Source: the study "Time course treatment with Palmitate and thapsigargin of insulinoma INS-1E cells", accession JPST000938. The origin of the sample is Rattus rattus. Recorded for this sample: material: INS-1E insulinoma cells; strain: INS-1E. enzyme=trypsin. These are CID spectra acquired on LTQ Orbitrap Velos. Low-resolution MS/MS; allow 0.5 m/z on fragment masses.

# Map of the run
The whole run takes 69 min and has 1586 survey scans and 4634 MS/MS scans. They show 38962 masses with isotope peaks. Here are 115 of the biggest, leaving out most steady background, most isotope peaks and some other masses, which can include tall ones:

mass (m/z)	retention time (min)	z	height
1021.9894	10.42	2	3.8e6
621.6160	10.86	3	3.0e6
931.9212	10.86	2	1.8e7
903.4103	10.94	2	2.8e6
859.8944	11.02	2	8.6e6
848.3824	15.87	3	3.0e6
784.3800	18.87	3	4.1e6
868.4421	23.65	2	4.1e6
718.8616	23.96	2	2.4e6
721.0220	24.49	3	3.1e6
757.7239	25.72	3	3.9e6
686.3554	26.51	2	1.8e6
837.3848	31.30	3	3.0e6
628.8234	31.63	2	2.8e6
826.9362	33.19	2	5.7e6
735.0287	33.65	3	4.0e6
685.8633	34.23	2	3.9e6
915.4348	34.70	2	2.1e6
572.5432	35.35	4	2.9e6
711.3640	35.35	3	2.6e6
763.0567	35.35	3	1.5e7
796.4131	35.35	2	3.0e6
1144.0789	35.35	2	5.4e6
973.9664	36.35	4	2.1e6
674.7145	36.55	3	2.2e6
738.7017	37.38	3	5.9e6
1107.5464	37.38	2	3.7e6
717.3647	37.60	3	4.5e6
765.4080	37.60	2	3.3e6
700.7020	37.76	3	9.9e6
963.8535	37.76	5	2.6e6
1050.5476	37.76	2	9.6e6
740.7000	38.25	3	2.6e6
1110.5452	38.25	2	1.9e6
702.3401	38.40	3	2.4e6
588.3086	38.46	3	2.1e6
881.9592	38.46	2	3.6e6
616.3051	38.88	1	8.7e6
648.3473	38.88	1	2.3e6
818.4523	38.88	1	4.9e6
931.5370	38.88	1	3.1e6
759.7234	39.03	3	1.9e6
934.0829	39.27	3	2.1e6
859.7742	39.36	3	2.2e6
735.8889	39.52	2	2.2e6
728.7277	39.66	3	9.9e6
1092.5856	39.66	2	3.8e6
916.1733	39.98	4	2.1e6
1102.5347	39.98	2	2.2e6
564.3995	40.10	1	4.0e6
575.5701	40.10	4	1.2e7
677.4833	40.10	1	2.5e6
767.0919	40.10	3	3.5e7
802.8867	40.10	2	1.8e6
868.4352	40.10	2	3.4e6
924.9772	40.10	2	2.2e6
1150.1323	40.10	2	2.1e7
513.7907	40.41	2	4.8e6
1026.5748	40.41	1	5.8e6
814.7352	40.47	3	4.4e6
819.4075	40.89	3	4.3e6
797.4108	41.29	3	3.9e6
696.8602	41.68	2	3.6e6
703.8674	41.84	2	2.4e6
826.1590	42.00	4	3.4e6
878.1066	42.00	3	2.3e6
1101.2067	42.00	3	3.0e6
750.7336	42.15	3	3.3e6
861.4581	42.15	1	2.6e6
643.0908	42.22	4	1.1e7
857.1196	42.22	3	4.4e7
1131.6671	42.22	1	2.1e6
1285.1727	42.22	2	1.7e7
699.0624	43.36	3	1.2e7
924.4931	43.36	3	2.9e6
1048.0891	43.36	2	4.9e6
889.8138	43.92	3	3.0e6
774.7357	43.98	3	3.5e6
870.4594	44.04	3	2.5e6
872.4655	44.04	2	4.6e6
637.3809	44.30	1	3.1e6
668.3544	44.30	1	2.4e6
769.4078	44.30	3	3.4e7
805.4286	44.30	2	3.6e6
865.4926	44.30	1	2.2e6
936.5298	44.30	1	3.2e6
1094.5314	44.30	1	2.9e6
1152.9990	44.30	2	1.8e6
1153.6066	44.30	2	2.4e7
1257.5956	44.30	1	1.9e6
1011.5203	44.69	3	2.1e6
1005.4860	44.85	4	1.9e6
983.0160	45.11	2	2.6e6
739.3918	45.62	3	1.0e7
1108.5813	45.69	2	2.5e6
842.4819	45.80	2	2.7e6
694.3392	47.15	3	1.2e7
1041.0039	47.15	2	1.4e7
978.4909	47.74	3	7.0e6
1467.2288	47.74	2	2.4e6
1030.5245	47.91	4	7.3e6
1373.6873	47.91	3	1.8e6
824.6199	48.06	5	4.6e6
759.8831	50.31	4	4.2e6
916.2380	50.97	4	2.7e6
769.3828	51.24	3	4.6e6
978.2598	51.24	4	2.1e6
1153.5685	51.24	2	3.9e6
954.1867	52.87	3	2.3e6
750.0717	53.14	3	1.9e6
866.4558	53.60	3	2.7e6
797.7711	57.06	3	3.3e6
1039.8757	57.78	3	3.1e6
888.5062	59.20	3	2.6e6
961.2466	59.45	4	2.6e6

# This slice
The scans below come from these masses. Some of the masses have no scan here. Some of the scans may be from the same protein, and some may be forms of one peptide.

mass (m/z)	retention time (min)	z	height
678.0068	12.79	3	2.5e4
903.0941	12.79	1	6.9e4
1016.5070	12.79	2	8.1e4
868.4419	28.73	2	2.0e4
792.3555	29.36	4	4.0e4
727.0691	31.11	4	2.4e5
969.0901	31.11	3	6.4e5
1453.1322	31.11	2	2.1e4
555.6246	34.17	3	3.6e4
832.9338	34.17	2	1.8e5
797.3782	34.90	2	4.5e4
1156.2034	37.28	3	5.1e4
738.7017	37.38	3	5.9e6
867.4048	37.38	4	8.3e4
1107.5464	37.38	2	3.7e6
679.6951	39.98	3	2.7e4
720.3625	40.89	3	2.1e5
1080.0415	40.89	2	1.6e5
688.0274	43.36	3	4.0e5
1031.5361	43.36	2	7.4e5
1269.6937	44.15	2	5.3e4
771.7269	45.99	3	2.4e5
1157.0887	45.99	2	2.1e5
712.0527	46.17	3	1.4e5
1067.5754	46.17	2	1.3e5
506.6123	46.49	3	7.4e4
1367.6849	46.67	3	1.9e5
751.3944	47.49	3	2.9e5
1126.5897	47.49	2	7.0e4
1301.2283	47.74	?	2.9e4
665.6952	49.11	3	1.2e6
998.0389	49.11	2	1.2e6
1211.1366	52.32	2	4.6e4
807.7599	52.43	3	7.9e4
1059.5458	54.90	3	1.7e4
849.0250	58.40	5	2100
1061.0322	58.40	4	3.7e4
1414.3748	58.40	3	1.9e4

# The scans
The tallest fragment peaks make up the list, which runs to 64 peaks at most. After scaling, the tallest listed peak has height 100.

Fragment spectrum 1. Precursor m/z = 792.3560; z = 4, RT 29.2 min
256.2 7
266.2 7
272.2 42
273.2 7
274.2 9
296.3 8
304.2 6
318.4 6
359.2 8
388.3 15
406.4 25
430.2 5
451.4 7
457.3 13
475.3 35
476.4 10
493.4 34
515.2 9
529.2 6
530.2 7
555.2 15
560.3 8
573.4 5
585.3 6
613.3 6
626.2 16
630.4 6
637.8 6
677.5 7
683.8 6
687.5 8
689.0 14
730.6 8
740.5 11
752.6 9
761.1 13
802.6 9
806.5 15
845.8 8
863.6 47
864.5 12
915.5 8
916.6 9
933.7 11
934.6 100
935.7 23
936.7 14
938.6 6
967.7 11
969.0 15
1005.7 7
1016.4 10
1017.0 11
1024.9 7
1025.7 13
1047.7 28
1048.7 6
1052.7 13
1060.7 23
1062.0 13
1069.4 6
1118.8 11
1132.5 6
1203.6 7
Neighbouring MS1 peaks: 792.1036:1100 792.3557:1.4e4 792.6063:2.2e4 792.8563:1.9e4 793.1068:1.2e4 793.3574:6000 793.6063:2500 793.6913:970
Matches:
1) [+304.2054]-TSPSEGALANDESTEVM[+15.9949]GDGESAHDSPR [99%]
Source protein: GTPase activating protein and VPS9 domains 1 (Gapvd1, A0A8I5Y674, Rattus norvegicus)
Ions assigned: b7 = 934.6, b6 = 863.6, y2 = 272.2, b2-H2O = 475.3, b2 = 493.4, b8 = 1047.7, b1 = 406.4, y20^2+ = 1060.7, b7 isotope = 935.7, b5 = 806.5, y4-NH3 = 457.3, b6 isotope = 864.5, b9 = 1118.8, b2-H2O isotope = 476.4, y15^2+ = 802.6, b7-H2O = 916.6, y3 = 359.2, y13^2+ = 687.5, y19^2+ = 1024.9, b4 = 677.5, y12^2+ = 637.8, b8 isotope = 1048.7

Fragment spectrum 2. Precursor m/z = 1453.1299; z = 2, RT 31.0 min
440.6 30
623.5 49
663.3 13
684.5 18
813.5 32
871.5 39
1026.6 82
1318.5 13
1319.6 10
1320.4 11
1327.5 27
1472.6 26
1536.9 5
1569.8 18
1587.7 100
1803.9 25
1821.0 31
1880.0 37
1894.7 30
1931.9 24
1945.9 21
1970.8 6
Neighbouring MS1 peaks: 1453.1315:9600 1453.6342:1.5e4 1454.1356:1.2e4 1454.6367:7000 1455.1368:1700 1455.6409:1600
Matches:
1) [+304.2054]-YTDQSGEEEEDYESEEQIQHR [90%]
Source protein: Ubiquinone biosynthesis protein COQ9, mitochondrial (Coq9, Q68FT1, Rattus norvegicus)
Ions assigned: b11 = 1587.7, y8 = 1026.6, a5 = 871.5, b13 = 1880.0, y14 = 1821.0, a1 or y3 = 440.6, b10 = 1472.6, y14-NH3 = 1803.9, y15-H2O = 1931.9, b11-H2O = 1569.8, b3 = 684.5, y10 = 1318.5, y5-H2O = 663.3, y10 isotope = 1319.6

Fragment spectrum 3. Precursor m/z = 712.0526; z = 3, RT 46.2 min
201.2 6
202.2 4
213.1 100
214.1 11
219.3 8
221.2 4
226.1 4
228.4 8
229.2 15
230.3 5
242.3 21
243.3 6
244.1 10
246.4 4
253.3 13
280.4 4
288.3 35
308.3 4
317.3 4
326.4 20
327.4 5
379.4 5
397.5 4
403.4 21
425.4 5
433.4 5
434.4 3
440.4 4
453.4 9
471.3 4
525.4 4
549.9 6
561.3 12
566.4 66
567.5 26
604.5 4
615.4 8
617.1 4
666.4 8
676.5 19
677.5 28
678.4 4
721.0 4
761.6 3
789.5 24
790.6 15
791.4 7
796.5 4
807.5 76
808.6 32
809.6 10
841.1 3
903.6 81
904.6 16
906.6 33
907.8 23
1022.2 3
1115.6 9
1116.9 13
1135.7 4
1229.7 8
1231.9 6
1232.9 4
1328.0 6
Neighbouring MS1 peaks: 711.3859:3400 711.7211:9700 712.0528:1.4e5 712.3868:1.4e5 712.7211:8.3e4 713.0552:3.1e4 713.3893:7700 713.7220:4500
Matches:
1) [+304.2054]-QQDLNPDLVLQYDIR [99%]
Source protein: DNA polymerase alpha catalytic subunit (Pola1, O89042, Rattus norvegicus)
Ions assigned: b5 = 903.6, y6 = 807.5, y4 = 566.4, y2 = 288.3, y7 = 906.6, y6 isotope = 808.6, y4 isotope = 567.5, b4 = 789.5, y7 isotope = 907.8, y3 = 403.4, b3 = 676.5, b5 isotope = 904.6, b2 = 561.3, b7 = 1115.6, y10 = 1231.9, b1 = 433.4, y10 isotope = 1232.9, a4 = 761.6

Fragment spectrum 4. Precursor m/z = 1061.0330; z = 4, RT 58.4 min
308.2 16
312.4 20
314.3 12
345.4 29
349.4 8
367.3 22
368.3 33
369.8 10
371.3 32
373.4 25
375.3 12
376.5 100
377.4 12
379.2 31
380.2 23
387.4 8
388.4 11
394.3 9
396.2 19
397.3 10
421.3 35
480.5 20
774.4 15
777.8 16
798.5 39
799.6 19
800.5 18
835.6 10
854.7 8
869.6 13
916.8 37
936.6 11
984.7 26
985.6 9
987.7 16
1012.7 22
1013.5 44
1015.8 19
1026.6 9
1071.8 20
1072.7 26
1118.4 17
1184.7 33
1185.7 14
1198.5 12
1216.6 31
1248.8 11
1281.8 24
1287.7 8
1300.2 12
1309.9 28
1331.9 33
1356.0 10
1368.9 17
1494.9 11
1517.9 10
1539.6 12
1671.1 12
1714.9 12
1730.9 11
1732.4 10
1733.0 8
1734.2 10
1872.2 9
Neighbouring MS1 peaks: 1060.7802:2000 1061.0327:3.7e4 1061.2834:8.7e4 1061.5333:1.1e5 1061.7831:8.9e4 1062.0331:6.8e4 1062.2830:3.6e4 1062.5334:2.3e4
Matches:
1) [+304.2054]-AM[+15.9949]C[+57.0215]TDLLLAC[+57.0215]FIC[+57.0215]PAVVNPEQYGIISDAPINEVAR [90%]
Source protein: GTPase activating protein and VPS9 domains 1 (Gapvd1, A0A8I5Y674, Rattus norvegicus)
Ions assigned: b1 = 376.5, y7 = 798.5, y11 = 1184.7, y3 = 345.4, b9 = 1309.9, y9 = 984.7, a9 = 1281.8, b6 = 1012.7, y10 = 1071.8, y7 isotope = 799.6, y11 isotope = 1185.7, y8 = 869.6, b1 isotope = 377.4, y17^2+ = 936.6, y14 = 1517.9, y9 isotope = 985.6, y17 = 1872.2

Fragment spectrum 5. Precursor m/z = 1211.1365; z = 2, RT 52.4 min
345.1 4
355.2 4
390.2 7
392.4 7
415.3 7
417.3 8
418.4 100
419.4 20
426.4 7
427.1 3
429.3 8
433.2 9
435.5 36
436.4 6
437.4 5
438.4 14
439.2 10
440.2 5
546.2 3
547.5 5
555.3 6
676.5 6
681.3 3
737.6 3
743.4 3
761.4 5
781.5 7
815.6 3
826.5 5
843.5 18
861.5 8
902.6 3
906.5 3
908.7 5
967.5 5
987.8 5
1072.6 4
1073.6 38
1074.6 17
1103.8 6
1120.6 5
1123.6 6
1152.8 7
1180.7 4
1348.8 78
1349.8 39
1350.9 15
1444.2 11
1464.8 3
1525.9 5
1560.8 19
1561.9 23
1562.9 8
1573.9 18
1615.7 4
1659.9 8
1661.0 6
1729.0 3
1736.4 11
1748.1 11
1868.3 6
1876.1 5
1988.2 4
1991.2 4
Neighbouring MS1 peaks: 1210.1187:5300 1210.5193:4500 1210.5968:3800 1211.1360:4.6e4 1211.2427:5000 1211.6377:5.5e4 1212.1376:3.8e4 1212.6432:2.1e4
Matches:
1) [+304.2054]-LQESVPDPELIDLIYC[+57.0215]GR [99%]
Source protein: Ubiquitin-like 7 (Ubl7, A0A8I5ZWS3, Rattus norvegicus)
Ions assigned: b1 = 418.4, y11 = 1348.8, y11 isotope = 1349.8, b7 = 1073.6, y13 isotope = 1561.9, b1 isotope = 419.4, y13 = 1560.8, b5-H2O = 843.5, b7 isotope = 1074.6, b5 = 861.5, y14 = 1659.9, a1 = 390.2, y6 = 781.5, y3 = 392.4, y4 = 555.3, y14 isotope = 1661.0, b11 = 1525.9, y15-H2O = 1729.0

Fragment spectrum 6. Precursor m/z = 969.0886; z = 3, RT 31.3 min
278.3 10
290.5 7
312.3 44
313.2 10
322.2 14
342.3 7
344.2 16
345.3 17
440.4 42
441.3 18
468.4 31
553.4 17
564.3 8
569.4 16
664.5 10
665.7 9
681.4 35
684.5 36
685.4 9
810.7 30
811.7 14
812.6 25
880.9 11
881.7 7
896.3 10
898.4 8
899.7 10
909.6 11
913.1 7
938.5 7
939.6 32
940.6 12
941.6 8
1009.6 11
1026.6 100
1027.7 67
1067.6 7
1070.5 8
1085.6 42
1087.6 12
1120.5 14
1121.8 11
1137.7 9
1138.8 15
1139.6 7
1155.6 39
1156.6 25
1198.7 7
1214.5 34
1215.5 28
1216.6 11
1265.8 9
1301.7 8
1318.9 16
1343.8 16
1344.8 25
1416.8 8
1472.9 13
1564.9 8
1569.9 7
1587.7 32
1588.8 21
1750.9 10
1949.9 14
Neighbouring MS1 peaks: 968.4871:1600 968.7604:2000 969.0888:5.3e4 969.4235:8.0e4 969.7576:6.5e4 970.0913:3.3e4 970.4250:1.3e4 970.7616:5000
The same neutral mass as scan 2, in a different charge state and at about the same time. The peaks in common include scan 2's b3, b11, y8 and y10.
Matches:
1) [+304.2054]-YTDQSGEEEEDYESEEQIQHR [99%]
Source protein: Ubiquinone biosynthesis protein COQ9, mitochondrial (Coq9, Q68FT1, Rattus norvegicus)
Ions assigned: y8 = 1026.6, y8 isotope = 1027.7, y2 = 312.3, b7 = 1085.6, y3 = 440.4, y9 = 1155.6, b3 = 684.5, y5 = 681.4, b8 = 1214.5, y7 = 939.6, b11 = 1587.7, b1 = 468.4, y6 = 810.7, b8 isotope = 1215.5, y9 isotope = 1156.6, b4 = 812.6, b11 isotope = 1588.8, y4 = 553.4, b9 = 1343.8, y10 = 1318.9, b2 = 569.4, y15 = 1949.9, y6 isotope = 811.7, y8-NH3 = 1009.6, y5-NH3 = 664.5, b5 = 899.7, b12 = 1750.9, y9-H2O = 1137.7, b3 isotope = 685.4, y10-NH3 = 1301.7, b7-H2O = 1067.6, b11-H2O = 1569.9, b6-H2O = 938.5

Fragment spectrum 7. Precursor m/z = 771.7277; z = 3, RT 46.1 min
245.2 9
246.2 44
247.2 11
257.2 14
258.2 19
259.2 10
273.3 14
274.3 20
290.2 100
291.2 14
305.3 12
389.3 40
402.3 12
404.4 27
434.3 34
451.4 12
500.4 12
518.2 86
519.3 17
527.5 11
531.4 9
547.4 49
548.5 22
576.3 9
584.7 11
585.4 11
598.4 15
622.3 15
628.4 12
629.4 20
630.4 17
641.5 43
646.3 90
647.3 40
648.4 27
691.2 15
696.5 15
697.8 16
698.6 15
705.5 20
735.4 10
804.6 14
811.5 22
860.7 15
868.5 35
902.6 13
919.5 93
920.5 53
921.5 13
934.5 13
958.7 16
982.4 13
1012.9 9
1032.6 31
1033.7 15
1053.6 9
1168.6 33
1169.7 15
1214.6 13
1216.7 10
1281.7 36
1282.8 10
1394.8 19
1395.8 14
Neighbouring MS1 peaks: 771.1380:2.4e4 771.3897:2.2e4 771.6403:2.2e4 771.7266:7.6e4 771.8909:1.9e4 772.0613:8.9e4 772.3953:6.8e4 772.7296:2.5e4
Matches:
1) [+304.2054]-ELTGYNADLIC[+57.0215]LQEVDR [99%]
Source protein: 2',5'-phosphodiesterase 12 (Pde12, Q6AXQ5, Rattus norvegicus)
Ions assigned: y2 = 290.2, y7 = 919.5, y5 = 646.3, y4 = 518.2, y7 isotope = 920.5, b2 = 547.4, b9^2+ = 641.5, y3 = 389.3, y5 isotope = 647.3, b9 = 1281.7, b5 = 868.5, b1 = 434.3, b8 = 1168.6, y8 = 1032.6, b2 isotope = 548.5, y5-NH3 = 629.4, b4 = 705.5, b10 = 1394.8, y4 isotope = 519.3, y8 isotope = 1033.7, b8 isotope = 1169.7, b10 isotope = 1395.8, y5-H2O = 628.4, b8^2+ = 584.7, b9 isotope = 1282.8, b7 = 1053.6, b15^2+ = 1012.9

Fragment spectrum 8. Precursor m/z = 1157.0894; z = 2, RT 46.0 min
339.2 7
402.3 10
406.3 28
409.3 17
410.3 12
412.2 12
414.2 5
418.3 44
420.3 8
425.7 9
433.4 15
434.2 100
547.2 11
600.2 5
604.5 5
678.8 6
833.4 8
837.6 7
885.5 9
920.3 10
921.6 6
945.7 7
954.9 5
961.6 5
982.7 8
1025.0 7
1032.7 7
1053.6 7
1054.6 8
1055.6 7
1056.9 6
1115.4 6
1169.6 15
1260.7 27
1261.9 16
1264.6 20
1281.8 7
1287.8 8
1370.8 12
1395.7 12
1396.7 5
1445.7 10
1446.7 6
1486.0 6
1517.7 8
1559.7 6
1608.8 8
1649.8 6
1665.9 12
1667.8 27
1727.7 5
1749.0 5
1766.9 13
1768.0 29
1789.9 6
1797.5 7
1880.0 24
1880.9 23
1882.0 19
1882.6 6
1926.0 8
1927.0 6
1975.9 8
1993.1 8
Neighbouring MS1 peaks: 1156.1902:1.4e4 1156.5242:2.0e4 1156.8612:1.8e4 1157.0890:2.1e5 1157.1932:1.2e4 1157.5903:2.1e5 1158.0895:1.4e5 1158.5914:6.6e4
Same neutral mass as scan 7, in a different charge state and at about the same time. The peaks in common include scan 7's b1, b2, b7, b9 and y8.
Matches:
1) [+304.2054]-ELTGYNADLIC[+57.0215]LQEVDR [99%]
Source protein: 2',5'-phosphodiesterase 12 (Pde12, Q6AXQ5, Rattus norvegicus)
Ions assigned: b1 = 434.2, a13 = 1768.0, a1 = 406.3, y10 = 1260.7, b12 = 1667.8, y16 = 1880.0, y16 isotope = 1880.9, b9-NH3 = 1264.6, y10 isotope = 1261.9, y15 = 1766.9, y14 = 1665.9, b2 = 547.2, y12 = 1445.7, y13 = 1608.8, y14^2+ = 833.4, b6 = 982.7, y8 = 1032.7, b9 = 1281.8, b7 = 1053.6, b12-H2O = 1649.8, y12 isotope = 1446.7, y15-H2O = 1749.0

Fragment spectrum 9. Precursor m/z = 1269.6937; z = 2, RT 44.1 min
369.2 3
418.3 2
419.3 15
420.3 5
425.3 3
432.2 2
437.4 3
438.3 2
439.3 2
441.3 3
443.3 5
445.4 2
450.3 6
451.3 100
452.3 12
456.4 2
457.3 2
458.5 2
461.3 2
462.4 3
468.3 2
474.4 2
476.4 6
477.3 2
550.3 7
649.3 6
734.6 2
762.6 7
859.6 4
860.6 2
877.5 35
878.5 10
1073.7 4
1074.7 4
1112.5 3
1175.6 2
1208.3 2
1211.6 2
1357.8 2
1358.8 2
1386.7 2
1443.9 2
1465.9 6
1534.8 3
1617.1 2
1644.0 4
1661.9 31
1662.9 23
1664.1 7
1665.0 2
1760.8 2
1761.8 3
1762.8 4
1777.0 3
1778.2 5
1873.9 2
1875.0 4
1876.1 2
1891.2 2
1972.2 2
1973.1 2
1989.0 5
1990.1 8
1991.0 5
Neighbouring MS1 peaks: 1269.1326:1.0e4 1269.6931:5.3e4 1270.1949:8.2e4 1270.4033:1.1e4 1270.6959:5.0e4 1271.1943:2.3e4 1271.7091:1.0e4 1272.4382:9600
Matches:
1) [+304.2054]-NTELDPVTTEEQVLDVK[+304.2054] [99%]
Source protein: Mitofusin-2 (Mfn2, Q8R500, Rattus norvegicus)
Ions assigned: y1 = 451.3, b5 or y5 = 877.5, y12 or b12 = 1661.9, b1 = 419.3, y1 isotope = 452.3, y2 = 550.3, b4 = 762.6, y10 = 1465.9, b3 = 649.3, b15 = 1989.0, b1 isotope = 420.3, b7 = 1073.7, b7 isotope = 1074.7, y13 = 1777.0, b13 = 1760.8, a4 = 734.6, b10-H2O = 1386.7

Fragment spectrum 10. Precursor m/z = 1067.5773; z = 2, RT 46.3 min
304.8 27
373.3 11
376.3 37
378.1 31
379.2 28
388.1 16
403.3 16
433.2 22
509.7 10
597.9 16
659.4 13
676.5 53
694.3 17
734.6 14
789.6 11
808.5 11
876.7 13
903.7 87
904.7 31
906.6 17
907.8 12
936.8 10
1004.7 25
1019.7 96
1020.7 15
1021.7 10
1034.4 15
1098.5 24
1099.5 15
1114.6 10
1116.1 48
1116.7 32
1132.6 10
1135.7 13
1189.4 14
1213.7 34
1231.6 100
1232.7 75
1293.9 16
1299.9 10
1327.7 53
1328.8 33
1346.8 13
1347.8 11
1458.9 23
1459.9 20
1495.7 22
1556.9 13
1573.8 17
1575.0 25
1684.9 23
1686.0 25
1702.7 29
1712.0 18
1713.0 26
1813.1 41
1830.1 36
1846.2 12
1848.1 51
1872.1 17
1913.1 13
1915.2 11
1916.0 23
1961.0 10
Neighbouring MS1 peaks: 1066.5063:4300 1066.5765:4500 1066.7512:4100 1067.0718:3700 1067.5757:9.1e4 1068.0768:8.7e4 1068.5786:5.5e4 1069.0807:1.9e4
Same neutral mass as scan 3, in a different charge state and at about the same time. Recurring here: that scan's b1, b3, b4, b5, y3, y7 and y10.
Matches:
1) [+304.2054]-QQDLNPDLVLQYDIR [99%]
Source protein: DNA polymerase alpha catalytic subunit (Pola1, O89042, Rattus norvegicus)
Ions assigned: y10 = 1231.6, y8 = 1019.7, b5 = 903.7, y10 isotope = 1232.7, b3 = 676.5, b9 = 1327.7, b9 isotope = 1328.8, b5 isotope = 904.7, y14-NH3 isotope = 1686.0, b7-NH3 = 1098.5, y14-NH3 = 1684.9, y12 = 1458.9, b1 = 433.2, y12 isotope = 1459.9, y13 = 1573.8, y5 = 694.3, y7 = 906.6, y3 = 403.3, y8 isotope = 1020.7, b7-NH3 isotope = 1099.5, b3-NH3 = 659.4, y13-NH3 = 1556.9, b4 = 789.6

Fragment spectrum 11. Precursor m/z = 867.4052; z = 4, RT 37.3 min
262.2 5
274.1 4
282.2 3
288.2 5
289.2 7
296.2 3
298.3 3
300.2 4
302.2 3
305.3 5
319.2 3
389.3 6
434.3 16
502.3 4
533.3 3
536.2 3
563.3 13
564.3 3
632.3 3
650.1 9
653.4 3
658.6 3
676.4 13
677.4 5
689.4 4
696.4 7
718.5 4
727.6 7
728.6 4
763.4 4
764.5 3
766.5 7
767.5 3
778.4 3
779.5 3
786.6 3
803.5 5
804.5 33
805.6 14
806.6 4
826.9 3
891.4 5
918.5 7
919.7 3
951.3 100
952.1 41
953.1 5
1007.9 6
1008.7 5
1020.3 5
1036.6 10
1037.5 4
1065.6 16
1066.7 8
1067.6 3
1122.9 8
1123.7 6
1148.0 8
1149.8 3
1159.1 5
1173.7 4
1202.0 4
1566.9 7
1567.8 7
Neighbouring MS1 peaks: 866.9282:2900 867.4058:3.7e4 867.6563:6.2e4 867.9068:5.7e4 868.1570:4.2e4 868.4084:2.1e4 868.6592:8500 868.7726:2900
Matches:
1) [+304.2054]-EELQNM[+15.9949]SADDLPDSASQAAHPQDSALSYR [99%]
Source protein: GTPase activating protein and VPS9 domains 1 (Gapvd1, A0A8I5Y674, Rattus norvegicus)
Ions assigned: y18^2+ = 951.3, b4 = 804.5, b6 = 1065.6, b1 = 434.3, b4 isotope = 805.6, b2 = 563.3, b3 = 676.4, y9 = 1036.6, b6 isotope = 1066.7, b5 = 918.5, y6 = 696.4, b11 isotope = 1567.8, b11 = 1566.9, b3 isotope = 677.4, y5^2+ = 305.3, y10 = 1173.7, y9 isotope = 1037.5, b2 isotope = 564.3, b5 isotope = 919.7

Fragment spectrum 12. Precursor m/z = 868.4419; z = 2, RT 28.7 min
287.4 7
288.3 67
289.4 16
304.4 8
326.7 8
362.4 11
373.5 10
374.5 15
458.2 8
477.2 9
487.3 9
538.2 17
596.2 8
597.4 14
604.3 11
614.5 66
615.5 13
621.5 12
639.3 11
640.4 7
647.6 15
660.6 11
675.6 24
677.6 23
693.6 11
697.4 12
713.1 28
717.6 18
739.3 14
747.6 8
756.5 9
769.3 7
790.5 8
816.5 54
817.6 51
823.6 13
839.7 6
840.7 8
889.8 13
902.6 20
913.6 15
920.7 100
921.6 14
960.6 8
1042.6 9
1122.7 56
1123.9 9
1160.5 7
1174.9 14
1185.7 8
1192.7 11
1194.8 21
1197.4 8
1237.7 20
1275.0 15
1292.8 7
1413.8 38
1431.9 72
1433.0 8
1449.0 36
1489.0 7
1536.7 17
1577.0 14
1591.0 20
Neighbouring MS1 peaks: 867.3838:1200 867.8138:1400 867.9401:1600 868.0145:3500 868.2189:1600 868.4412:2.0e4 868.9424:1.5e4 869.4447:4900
Matches:
1) [+304.2054]-SLATQDSDNPDLR [50%]
Source protein: AP-1 complex subunit beta-1 (Ap1b1, P52303, Rattus norvegicus) (or a close relative), if the peptide is right
Ions assigned: b6 = 920.7, b11-NH3 = 1431.9, y2 = 288.3, y5 = 614.5, b8 = 1122.7, y7 = 816.5, b11 = 1449.0, b4 = 677.6, b6-H2O = 902.6, y5-NH3 = 597.4, b6 isotope = 921.6, y5 isotope = 615.5, b8 isotope = 1123.9, y9-NH3 = 1042.6, b11-NH3 isotope = 1433.0

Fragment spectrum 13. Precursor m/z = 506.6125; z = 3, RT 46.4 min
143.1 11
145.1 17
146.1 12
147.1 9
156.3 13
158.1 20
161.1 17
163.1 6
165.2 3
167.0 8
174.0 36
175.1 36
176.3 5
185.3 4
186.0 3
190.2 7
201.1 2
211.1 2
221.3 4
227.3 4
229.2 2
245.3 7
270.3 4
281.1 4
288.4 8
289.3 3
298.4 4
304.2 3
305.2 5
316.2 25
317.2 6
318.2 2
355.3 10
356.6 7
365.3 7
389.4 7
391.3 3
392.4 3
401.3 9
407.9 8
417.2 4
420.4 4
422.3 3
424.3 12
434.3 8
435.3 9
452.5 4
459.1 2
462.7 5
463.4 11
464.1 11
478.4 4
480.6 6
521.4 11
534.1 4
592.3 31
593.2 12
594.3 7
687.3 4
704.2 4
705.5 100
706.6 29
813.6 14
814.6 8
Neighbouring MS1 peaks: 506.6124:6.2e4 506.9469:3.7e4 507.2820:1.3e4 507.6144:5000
Matches: no reliable match

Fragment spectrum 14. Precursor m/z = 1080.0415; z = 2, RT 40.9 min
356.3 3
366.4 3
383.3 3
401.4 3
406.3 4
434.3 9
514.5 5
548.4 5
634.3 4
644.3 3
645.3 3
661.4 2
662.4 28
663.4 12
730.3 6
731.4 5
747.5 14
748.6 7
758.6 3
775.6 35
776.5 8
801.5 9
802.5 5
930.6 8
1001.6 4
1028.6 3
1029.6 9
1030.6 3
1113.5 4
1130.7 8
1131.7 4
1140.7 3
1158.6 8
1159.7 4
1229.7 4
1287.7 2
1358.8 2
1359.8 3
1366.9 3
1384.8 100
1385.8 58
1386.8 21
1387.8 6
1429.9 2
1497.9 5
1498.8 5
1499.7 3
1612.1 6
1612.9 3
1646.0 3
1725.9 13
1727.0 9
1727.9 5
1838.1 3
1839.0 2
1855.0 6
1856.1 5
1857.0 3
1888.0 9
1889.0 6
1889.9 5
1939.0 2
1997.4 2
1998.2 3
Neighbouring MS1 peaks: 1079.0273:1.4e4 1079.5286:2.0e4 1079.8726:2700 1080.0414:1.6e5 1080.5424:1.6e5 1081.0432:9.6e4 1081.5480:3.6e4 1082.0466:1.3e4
Matches:
1) [+304.2054]-ENNIPEEVEASELEPR [99%]
Source protein: mRNA (2'-O-methyladenosine-N(6)-)-methyltransferase (Pcif1, A6JXC6, Rattus norvegicus)
Ions assigned: y12 = 1384.8, y12 isotope = 1385.8, b4 = 775.6, b3 = 662.4, a4 = 747.5, y15 = 1725.9, b3 isotope = 663.4, b1 = 434.3, y7 = 801.5, y15 isotope = 1727.0, y9 = 1029.6, b14 = 1888.0, y8 = 930.6, y10 = 1158.6, b4 isotope = 776.5, b7 = 1130.7, b14 isotope = 1889.0, b2 = 548.4, y13 = 1497.9, y7 isotope = 802.5, y4 = 514.5, y10 isotope = 1159.7, b8 = 1229.7, a3 = 634.3, b7-NH3 = 1113.5, b6 = 1001.6, a1 = 406.3, b7 isotope = 1131.7, b3-NH3 = 645.3, y12-H2O = 1366.9, b12 = 1646.0, y3-H2O = 383.3, y9 isotope = 1030.6, y10-H2O = 1140.7, b4-NH3 = 758.6, y3 = 401.4, b9 = 1358.8, y11 = 1287.7, b10 = 1429.9

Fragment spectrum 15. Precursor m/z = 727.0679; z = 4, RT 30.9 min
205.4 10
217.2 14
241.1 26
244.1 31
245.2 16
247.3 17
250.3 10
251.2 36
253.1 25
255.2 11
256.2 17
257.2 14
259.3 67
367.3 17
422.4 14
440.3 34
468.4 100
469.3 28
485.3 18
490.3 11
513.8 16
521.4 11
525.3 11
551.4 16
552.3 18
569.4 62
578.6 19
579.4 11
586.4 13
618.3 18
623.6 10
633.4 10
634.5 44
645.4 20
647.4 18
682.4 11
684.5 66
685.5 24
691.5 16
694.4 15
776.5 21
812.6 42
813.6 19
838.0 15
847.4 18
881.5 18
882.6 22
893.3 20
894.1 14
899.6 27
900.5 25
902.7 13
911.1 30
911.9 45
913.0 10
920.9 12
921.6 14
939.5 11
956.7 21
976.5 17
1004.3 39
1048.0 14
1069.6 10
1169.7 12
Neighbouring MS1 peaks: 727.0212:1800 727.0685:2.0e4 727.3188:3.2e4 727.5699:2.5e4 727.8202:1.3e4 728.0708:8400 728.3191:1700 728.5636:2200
The same neutral mass as scan 6, at another charge and at about the same time. The peaks in common include scan 6's b1, b2, b3, b4, b5 and y3.
Matches:
1) [+304.2054]-YTDQSGEEEEDYESEEQIQHR [99%]
Source protein: Ubiquinone biosynthesis protein COQ9, mitochondrial (Coq9, Q68FT1, Rattus norvegicus)
Ions assigned: b1 = 468.4, b3 = 684.5, b2 = 569.4, b4 = 812.6, y16^2+ = 1004.3, y3 = 440.3, y14^2+ = 911.1, b1 isotope = 469.3, b5 = 899.6, b3 isotope = 685.5, y9^2+ = 578.6, b4 isotope = 813.6, b5-H2O = 881.5, b2-H2O = 551.4, y8^2+ = 513.8, y7 or b6-NH3 = 939.5

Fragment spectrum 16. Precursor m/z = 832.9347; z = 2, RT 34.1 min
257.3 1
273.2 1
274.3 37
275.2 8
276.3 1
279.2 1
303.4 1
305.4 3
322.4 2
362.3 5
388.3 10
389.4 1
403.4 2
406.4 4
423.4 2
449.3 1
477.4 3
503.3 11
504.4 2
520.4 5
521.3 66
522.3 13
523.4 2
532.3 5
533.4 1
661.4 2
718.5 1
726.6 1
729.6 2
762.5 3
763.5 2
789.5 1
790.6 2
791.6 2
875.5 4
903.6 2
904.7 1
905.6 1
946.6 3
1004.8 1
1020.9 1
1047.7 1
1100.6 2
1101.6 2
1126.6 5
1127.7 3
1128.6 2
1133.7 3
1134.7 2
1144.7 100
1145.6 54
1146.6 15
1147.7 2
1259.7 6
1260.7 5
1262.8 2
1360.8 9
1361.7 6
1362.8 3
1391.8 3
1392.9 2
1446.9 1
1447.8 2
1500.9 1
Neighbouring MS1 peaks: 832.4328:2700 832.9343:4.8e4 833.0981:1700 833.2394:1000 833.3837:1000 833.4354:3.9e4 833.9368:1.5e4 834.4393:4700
Matches:
1) [+304.2054]-TDPTALTEEEVR [99%]
Source protein: Monofunctional C1-tetrahydrofolate synthase, mitochondrial (Mthfd1l, B2GUZ3, Rattus norvegicus)
Ions assigned: y10 = 1144.7, b2 = 521.3, y10 isotope = 1145.6, y2 = 274.3, b2 isotope = 522.3, b2-H2O = 503.3, y11 = 1259.7, y11 isotope = 1260.7, y4 = 532.3, y10-H2O = 1126.6, b1 = 406.4, y7 = 875.5, b8 = 1133.7, b10 = 1391.8, y8 = 946.6, b6 = 903.6, b5 = 790.6, b10 isotope = 1392.9, b8 isotope = 1134.7, y5 = 661.4, b6 isotope = 904.7, y4 isotope = 533.4

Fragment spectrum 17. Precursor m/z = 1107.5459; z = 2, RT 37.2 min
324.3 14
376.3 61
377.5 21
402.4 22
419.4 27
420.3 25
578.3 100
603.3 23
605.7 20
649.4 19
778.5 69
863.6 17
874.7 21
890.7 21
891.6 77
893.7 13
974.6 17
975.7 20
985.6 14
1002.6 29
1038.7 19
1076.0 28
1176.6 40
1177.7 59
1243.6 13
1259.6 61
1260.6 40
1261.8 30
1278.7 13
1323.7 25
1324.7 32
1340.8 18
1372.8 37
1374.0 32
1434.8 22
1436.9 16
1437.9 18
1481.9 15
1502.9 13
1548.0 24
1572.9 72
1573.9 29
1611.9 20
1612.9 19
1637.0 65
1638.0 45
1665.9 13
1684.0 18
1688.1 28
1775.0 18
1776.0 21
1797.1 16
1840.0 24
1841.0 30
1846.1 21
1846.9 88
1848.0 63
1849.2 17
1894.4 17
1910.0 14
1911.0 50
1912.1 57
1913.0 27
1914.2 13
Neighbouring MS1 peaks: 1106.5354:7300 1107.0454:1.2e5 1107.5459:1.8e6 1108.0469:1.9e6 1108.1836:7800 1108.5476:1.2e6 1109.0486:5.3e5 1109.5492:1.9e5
Matches:
1) [+304.2054]-ASDAEIM[+15.9949]SSQSALALDER [99%]
Source protein: Microtubule-associated protein 1B (Map1b, P15205, Rattus norvegicus)
Ions assigned: b3 = 578.3, b6 = 891.6, b5 = 778.5, y15 = 1637.0, b1 = 376.3, b16 isotope = 1912.1, b16 = 1911.0, y15 isotope = 1638.0, y11 = 1176.6, y9 = 1002.6, y3 = 419.4, y12 = 1323.7, y8 = 874.7, b13 = 1611.9, b7 = 1038.7, b13 isotope = 1612.9, b4 = 649.4, y13 isotope = 1437.9, b10 = 1340.8, a6 = 863.6, y13 = 1436.9, y9-NH3 = 985.6, b14-NH3 = 1665.9

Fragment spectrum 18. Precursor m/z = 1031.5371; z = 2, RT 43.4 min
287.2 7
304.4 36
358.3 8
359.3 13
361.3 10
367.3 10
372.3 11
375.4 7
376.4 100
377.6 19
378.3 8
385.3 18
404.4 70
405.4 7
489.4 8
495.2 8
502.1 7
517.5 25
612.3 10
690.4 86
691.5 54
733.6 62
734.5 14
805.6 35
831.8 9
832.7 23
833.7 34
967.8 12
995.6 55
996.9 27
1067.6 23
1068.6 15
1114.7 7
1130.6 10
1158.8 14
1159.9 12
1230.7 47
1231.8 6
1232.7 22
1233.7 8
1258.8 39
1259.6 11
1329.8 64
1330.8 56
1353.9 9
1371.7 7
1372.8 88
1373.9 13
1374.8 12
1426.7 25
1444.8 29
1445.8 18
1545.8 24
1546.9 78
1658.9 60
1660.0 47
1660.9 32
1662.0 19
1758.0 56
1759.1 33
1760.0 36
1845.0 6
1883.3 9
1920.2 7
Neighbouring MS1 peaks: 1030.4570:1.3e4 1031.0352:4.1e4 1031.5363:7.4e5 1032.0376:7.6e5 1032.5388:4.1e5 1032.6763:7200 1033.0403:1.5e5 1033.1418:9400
Matches:
1) [+304.2054]-VITDVYYVDGTEVER [99%]
Source protein: TP53-binding protein 1 (Tp53bp1, F1M842, Rattus norvegicus)
Ions assigned: a1 = 376.4, b9 = 1372.8, y6 = 690.4, b1 = 404.4, y11 = 1329.8, b4 = 733.6, y14 = 1658.9, y11 isotope = 1330.8, b6 = 995.6, y10 = 1230.7, y2 = 304.4, y7 = 805.6, y12 = 1444.8, b2 = 517.5, y12-H2O = 1426.7, y13 = 1545.8, y9 = 1067.6, b5 = 832.7, y12 isotope = 1445.8, y3-H2O = 385.3, y9 isotope = 1068.6, b4 isotope = 734.5, b7 = 1158.8, b9 isotope = 1373.9, a6 = 967.8, b7 isotope = 1159.9, a2 = 489.4, b1 isotope = 405.4, y2-NH3 = 287.2, y10 isotope = 1231.8

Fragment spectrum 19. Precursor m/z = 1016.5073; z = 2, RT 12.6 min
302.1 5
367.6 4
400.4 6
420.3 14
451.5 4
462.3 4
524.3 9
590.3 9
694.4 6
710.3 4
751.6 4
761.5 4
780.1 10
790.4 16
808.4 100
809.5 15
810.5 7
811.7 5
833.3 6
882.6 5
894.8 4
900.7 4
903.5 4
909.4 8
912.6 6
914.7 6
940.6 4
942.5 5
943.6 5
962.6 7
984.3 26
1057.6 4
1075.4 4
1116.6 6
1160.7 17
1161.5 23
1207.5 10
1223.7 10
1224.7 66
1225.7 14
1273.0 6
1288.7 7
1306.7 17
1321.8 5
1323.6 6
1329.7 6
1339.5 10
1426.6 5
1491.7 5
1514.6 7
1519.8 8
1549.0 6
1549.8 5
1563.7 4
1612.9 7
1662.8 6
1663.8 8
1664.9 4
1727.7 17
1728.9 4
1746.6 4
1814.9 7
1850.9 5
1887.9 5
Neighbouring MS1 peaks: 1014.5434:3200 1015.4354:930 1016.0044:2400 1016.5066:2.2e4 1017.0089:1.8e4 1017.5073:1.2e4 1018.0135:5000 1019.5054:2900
Matches:
1) [+304.2054]-DGSEDPSTNVM[+15.9949]QK[+304.2054] [99%]
Source protein: Nonsense-mediated mRNA decay factor SMG9 (Smg9, Q5PQS6, Rattus norvegicus)
Ions assigned: b5 = 808.4, y8 = 1224.7, b10 = 1306.7, b5-H2O = 790.4, b5 isotope = 809.5, y8 isotope = 1225.7, b1 = 420.3, b9 = 1207.5, y9 = 1339.5, b10-H2O = 1288.7, y12 = 1612.9, y9-H2O = 1321.8, y1 = 451.5, b12-H2O = 1563.7

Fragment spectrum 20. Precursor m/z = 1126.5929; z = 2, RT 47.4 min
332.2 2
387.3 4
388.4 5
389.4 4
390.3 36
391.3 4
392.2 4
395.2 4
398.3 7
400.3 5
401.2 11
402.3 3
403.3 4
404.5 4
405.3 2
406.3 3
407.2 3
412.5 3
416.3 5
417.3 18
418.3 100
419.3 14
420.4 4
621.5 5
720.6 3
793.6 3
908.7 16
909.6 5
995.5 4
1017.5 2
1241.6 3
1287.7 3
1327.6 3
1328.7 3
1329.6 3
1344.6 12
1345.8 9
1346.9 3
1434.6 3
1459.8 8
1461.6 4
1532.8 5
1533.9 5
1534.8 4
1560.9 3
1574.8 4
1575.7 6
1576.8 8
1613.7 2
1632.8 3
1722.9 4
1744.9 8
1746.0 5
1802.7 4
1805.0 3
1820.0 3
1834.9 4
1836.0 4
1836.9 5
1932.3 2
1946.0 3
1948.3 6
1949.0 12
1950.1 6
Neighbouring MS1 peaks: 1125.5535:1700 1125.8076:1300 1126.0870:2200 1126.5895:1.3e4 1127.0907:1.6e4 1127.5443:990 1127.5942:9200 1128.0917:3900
Matches:
1) [+304.2054]-LLFDDGYEC[+57.0215]DVLGK[+304.2054] [99%]
Source protein: TP53-binding protein 1 (Tp53bp1, F1M842, Rattus norvegicus)
Ions assigned: b1 = 418.3, a1 = 390.3, b5 = 908.7, b1 isotope = 419.3, y9 = 1344.6, y9 isotope = 1345.8, y10 = 1459.8, b12 = 1744.9, b10 = 1532.8, b10 isotope = 1533.9, b5 isotope = 909.6, y3 = 621.5, b12 isotope = 1746.0, y11 = 1574.8, y6 = 995.5, y13 = 1834.9, y13 isotope = 1836.0, y9-NH3 = 1327.6, y9-NH3 isotope = 1328.7, b4 = 793.6, y8 = 1287.7, y4 = 720.6

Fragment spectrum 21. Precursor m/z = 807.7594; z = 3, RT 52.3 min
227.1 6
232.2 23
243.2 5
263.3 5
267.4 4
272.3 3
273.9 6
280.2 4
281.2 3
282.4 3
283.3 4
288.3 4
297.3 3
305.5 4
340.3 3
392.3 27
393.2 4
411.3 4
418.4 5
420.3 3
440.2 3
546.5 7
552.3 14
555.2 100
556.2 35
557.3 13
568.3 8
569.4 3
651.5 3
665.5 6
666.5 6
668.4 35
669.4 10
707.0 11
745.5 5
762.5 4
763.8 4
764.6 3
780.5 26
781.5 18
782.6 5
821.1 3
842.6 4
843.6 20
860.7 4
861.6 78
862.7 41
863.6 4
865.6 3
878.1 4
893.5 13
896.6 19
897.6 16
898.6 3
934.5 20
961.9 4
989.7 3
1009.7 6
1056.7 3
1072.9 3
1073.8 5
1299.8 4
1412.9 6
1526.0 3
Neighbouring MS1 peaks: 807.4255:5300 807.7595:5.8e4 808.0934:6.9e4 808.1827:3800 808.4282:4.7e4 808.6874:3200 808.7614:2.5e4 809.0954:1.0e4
Same neutral mass as scan 5, at another charge and at about the same time. Shared peaks include that scan's b1, b5, b7, b11, y3, y4 and y6.
Matches:
1) [+304.2054]-LQESVPDPELIDLIYC[+57.0215]GR [99%]
Source protein: Ubiquitin-like 7 (Ubl7, A0A8I5ZWS3, Rattus norvegicus)
Ions assigned: y4 = 555.2, b5 = 861.6, b5 isotope = 862.7, y4 isotope = 556.2, y5 = 668.4, y3 = 392.3, y2 = 232.2, b5-H2O = 843.6, b14^2+ = 934.5, y7 = 896.6, y6 = 781.5, b10^2+ = 707.0, y5 isotope = 669.4, b2 = 546.5, y8 = 1009.7, b10 = 1412.9, b4-NH3 = 745.5, b7 = 1073.8, y6 isotope = 782.6, b1 = 418.4, b4 = 762.5, y3 isotope = 393.2, b9 = 1299.8, y5-NH3 = 651.5, b12^2+ = 821.1, b11 = 1526.0, b7-NH3 = 1056.7

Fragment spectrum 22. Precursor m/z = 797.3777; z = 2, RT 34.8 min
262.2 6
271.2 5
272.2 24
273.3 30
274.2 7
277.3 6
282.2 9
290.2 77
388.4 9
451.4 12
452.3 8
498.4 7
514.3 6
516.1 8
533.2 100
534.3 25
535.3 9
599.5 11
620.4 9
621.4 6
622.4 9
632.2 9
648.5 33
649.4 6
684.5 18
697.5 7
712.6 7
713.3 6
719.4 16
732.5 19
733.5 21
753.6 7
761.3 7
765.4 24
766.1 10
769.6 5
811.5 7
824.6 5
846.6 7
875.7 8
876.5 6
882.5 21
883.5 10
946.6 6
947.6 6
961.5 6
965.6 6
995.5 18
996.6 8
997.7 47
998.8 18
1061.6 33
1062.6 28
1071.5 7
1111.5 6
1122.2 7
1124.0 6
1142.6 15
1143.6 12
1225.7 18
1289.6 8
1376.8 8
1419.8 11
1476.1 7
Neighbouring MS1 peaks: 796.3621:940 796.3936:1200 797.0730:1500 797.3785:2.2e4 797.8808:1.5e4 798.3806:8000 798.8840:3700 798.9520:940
Matches:
1) [+304.2054]-M[+15.9949]FLYADNEDR [99%]
Source protein: Vacuolar protein sorting-associated protein VTA1 homolog (Vta1, A6JP73, Rattus norvegicus)
Ions assigned: y4 = 533.2, y2 = 290.2, b6 = 1061.6, y5 = 648.5, y2-NH3 = 273.3, b6 isotope = 1062.6, y4 isotope = 534.3, y2-H2O = 272.2, y7 = 882.5, a3 = 684.5, y8 = 995.5, y6 = 719.4, y9 = 1142.6, y9 isotope = 1143.6, b2 = 599.5, b9 = 1419.8, y7 isotope = 883.5, y8 isotope = 996.6, b4 = 875.7, b1 = 452.3, b3 = 712.6, y8^2+ = 498.4, b5 = 946.6, y5 isotope = 649.4, b4 isotope = 876.5

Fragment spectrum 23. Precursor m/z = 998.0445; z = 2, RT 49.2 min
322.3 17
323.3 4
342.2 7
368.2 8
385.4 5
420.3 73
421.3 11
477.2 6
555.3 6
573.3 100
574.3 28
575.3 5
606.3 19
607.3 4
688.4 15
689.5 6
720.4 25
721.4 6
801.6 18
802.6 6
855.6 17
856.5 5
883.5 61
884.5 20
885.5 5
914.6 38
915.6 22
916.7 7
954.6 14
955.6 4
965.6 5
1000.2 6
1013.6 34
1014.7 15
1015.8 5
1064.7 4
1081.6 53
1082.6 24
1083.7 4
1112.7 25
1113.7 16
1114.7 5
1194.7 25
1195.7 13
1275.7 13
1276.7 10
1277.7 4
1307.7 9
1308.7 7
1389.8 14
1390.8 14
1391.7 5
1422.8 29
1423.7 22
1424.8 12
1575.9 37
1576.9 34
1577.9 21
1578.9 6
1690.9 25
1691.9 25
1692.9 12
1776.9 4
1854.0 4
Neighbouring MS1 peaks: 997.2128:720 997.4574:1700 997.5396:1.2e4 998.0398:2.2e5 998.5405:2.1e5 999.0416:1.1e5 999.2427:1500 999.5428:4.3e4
Matches:
1) [+304.2054]-DGENYVVLLDSTLPR [90%]
Source protein: Nodal modulator 1 (Nomo1, D3ZSA9, Rattus norvegicus)
Ions assigned: y5 = 573.3, b1 = 420.3, b5 = 883.5, b7 = 1081.6, y8 = 914.6, y14 = 1575.9, y9 = 1013.6, y14 isotope = 1576.9, b10 = 1422.8, y5 isotope = 574.3, y10 = 1112.7, b8 = 1194.7, b4 = 720.4, b7 isotope = 1082.6, b10 isotope = 1423.7, y8 isotope = 915.6, b5 isotope = 884.5, b3 = 606.3, y7 = 801.6, a5 = 855.6, y10 isotope = 1113.7, y9 isotope = 1014.7, y6 = 688.4, a6 = 954.6, y12 = 1389.8, y12 isotope = 1390.8, b8 isotope = 1195.7, y11 = 1275.7, b1 isotope = 421.3, y11 isotope = 1276.7, b9 = 1307.7, y3-NH3 = 368.2, b9 isotope = 1308.7, y7 isotope = 802.6, y6 isotope = 689.5, b4 isotope = 721.4, y5-H2O = 555.3, b2 = 477.2, y3 = 385.4, b6-NH3 = 965.6, b3 isotope = 607.3, b7-NH3 = 1064.7

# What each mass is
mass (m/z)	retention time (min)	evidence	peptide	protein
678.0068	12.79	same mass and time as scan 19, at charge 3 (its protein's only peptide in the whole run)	[+304.2054]-DGSEDPSTNVM[+15.9949]QK[+304.2054]	Smg9 (rests on one peptide)
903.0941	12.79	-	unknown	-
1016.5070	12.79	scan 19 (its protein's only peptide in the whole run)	[+304.2054]-DGSEDPSTNVM[+15.9949]QK[+304.2054]	Smg9 (rests on one peptide)
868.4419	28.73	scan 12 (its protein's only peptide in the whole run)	[+304.2054]-SLATQDSDNPDLR (only a guess)	Ap1b1 (or a close relative), if the peptide is right (rests on one peptide)
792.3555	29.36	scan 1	[+304.2054]-TSPSEGALANDESTEVM[+15.9949]GDGESAHDSPR	Gapvd1
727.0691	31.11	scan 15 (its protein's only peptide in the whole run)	[+304.2054]-YTDQSGEEEEDYESEEQIQHR	Coq9 (rests on one peptide)
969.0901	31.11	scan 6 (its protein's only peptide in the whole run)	[+304.2054]-YTDQSGEEEEDYESEEQIQHR	Coq9 (rests on one peptide)
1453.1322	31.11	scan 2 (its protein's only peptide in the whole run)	[+304.2054]-YTDQSGEEEEDYESEEQIQHR	Coq9 (rests on one peptide)
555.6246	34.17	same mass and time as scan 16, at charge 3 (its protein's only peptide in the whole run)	[+304.2054]-TDPTALTEEEVR	Mthfd1l (rests on one peptide)
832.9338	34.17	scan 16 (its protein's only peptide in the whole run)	[+304.2054]-TDPTALTEEEVR	Mthfd1l (rests on one peptide)
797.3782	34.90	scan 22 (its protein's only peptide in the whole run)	[+304.2054]-M[+15.9949]FLYADNEDR	Vta1 (rests on one peptide)
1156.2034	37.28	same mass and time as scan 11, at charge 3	[+304.2054]-EELQNM[+15.9949]SADDLPDSASQAAHPQDSALSYR	Gapvd1
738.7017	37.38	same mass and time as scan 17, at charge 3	[+304.2054]-ASDAEIM[+15.9949]SSQSALALDER	Map1b
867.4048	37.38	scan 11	[+304.2054]-EELQNM[+15.9949]SADDLPDSASQAAHPQDSALSYR	Gapvd1
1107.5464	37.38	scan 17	[+304.2054]-ASDAEIM[+15.9949]SSQSALALDER	Map1b
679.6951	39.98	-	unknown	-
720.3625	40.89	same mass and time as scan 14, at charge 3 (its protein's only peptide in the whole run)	[+304.2054]-ENNIPEEVEASELEPR	Pcif1 (rests on one peptide)
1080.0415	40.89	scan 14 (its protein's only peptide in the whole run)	[+304.2054]-ENNIPEEVEASELEPR	Pcif1 (rests on one peptide)
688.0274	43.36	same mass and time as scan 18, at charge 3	[+304.2054]-VITDVYYVDGTEVER	Tp53bp1
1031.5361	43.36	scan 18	[+304.2054]-VITDVYYVDGTEVER	Tp53bp1
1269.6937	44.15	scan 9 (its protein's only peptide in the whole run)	[+304.2054]-NTELDPVTTEEQVLDVK[+304.2054]	Mfn2 (rests on one peptide)
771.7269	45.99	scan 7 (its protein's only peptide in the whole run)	[+304.2054]-ELTGYNADLIC[+57.0215]LQEVDR	Pde12 (rests on one peptide)
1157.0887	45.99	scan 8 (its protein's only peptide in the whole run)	[+304.2054]-ELTGYNADLIC[+57.0215]LQEVDR	Pde12 (rests on one peptide)
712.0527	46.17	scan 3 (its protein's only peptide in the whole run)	[+304.2054]-QQDLNPDLVLQYDIR	Pola1 (rests on one peptide)
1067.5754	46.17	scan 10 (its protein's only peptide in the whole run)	[+304.2054]-QQDLNPDLVLQYDIR	Pola1 (rests on one peptide)
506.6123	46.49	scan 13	unknown	-
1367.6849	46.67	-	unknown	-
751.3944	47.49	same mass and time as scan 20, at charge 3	[+304.2054]-LLFDDGYEC[+57.0215]DVLGK[+304.2054]	Tp53bp1
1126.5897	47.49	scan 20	[+304.2054]-LLFDDGYEC[+57.0215]DVLGK[+304.2054]	Tp53bp1
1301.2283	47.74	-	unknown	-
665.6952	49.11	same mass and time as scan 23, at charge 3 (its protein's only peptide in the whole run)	[+304.2054]-DGENYVVLLDSTLPR	Nomo1 (rests on one peptide)
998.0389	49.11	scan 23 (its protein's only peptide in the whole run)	[+304.2054]-DGENYVVLLDSTLPR	Nomo1 (rests on one peptide)
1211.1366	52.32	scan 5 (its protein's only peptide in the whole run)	[+304.2054]-LQESVPDPELIDLIYC[+57.0215]GR	Ubl7 (rests on one peptide)
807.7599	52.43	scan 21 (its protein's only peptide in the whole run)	[+304.2054]-LQESVPDPELIDLIYC[+57.0215]GR	Ubl7 (rests on one peptide)
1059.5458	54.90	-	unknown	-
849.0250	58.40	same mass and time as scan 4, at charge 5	[+304.2054]-AM[+15.9949]C[+57.0215]TDLLLAC[+57.0215]FIC[+57.0215]PAVVNPEQYGIISDAPINEVAR	Gapvd1
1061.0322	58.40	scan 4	[+304.2054]-AM[+15.9949]C[+57.0215]TDLLLAC[+57.0215]FIC[+57.0215]PAVVNPEQYGIISDAPINEVAR	Gapvd1
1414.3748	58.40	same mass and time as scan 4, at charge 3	[+304.2054]-AM[+15.9949]C[+57.0215]TDLLLAC[+57.0215]FIC[+57.0215]PAVVNPEQYGIISDAPINEVAR	Gapvd1

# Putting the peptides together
- Scans 1, 4 and 11: 3 peptides of GTPase activating protein and VPS9 domains 1 (Gapvd1, A0A8I5Y674, Rattus norvegicus). These scans cover residues 304-338 and 1041-1097 of its 1457 residues.
- Scans 18 and 20: 2 peptides of TP53-binding protein 1 (Tp53bp1, F1M842, Rattus norvegicus). These scans cover residues 1253-1267 and 1517-1530 of its 1972 residues.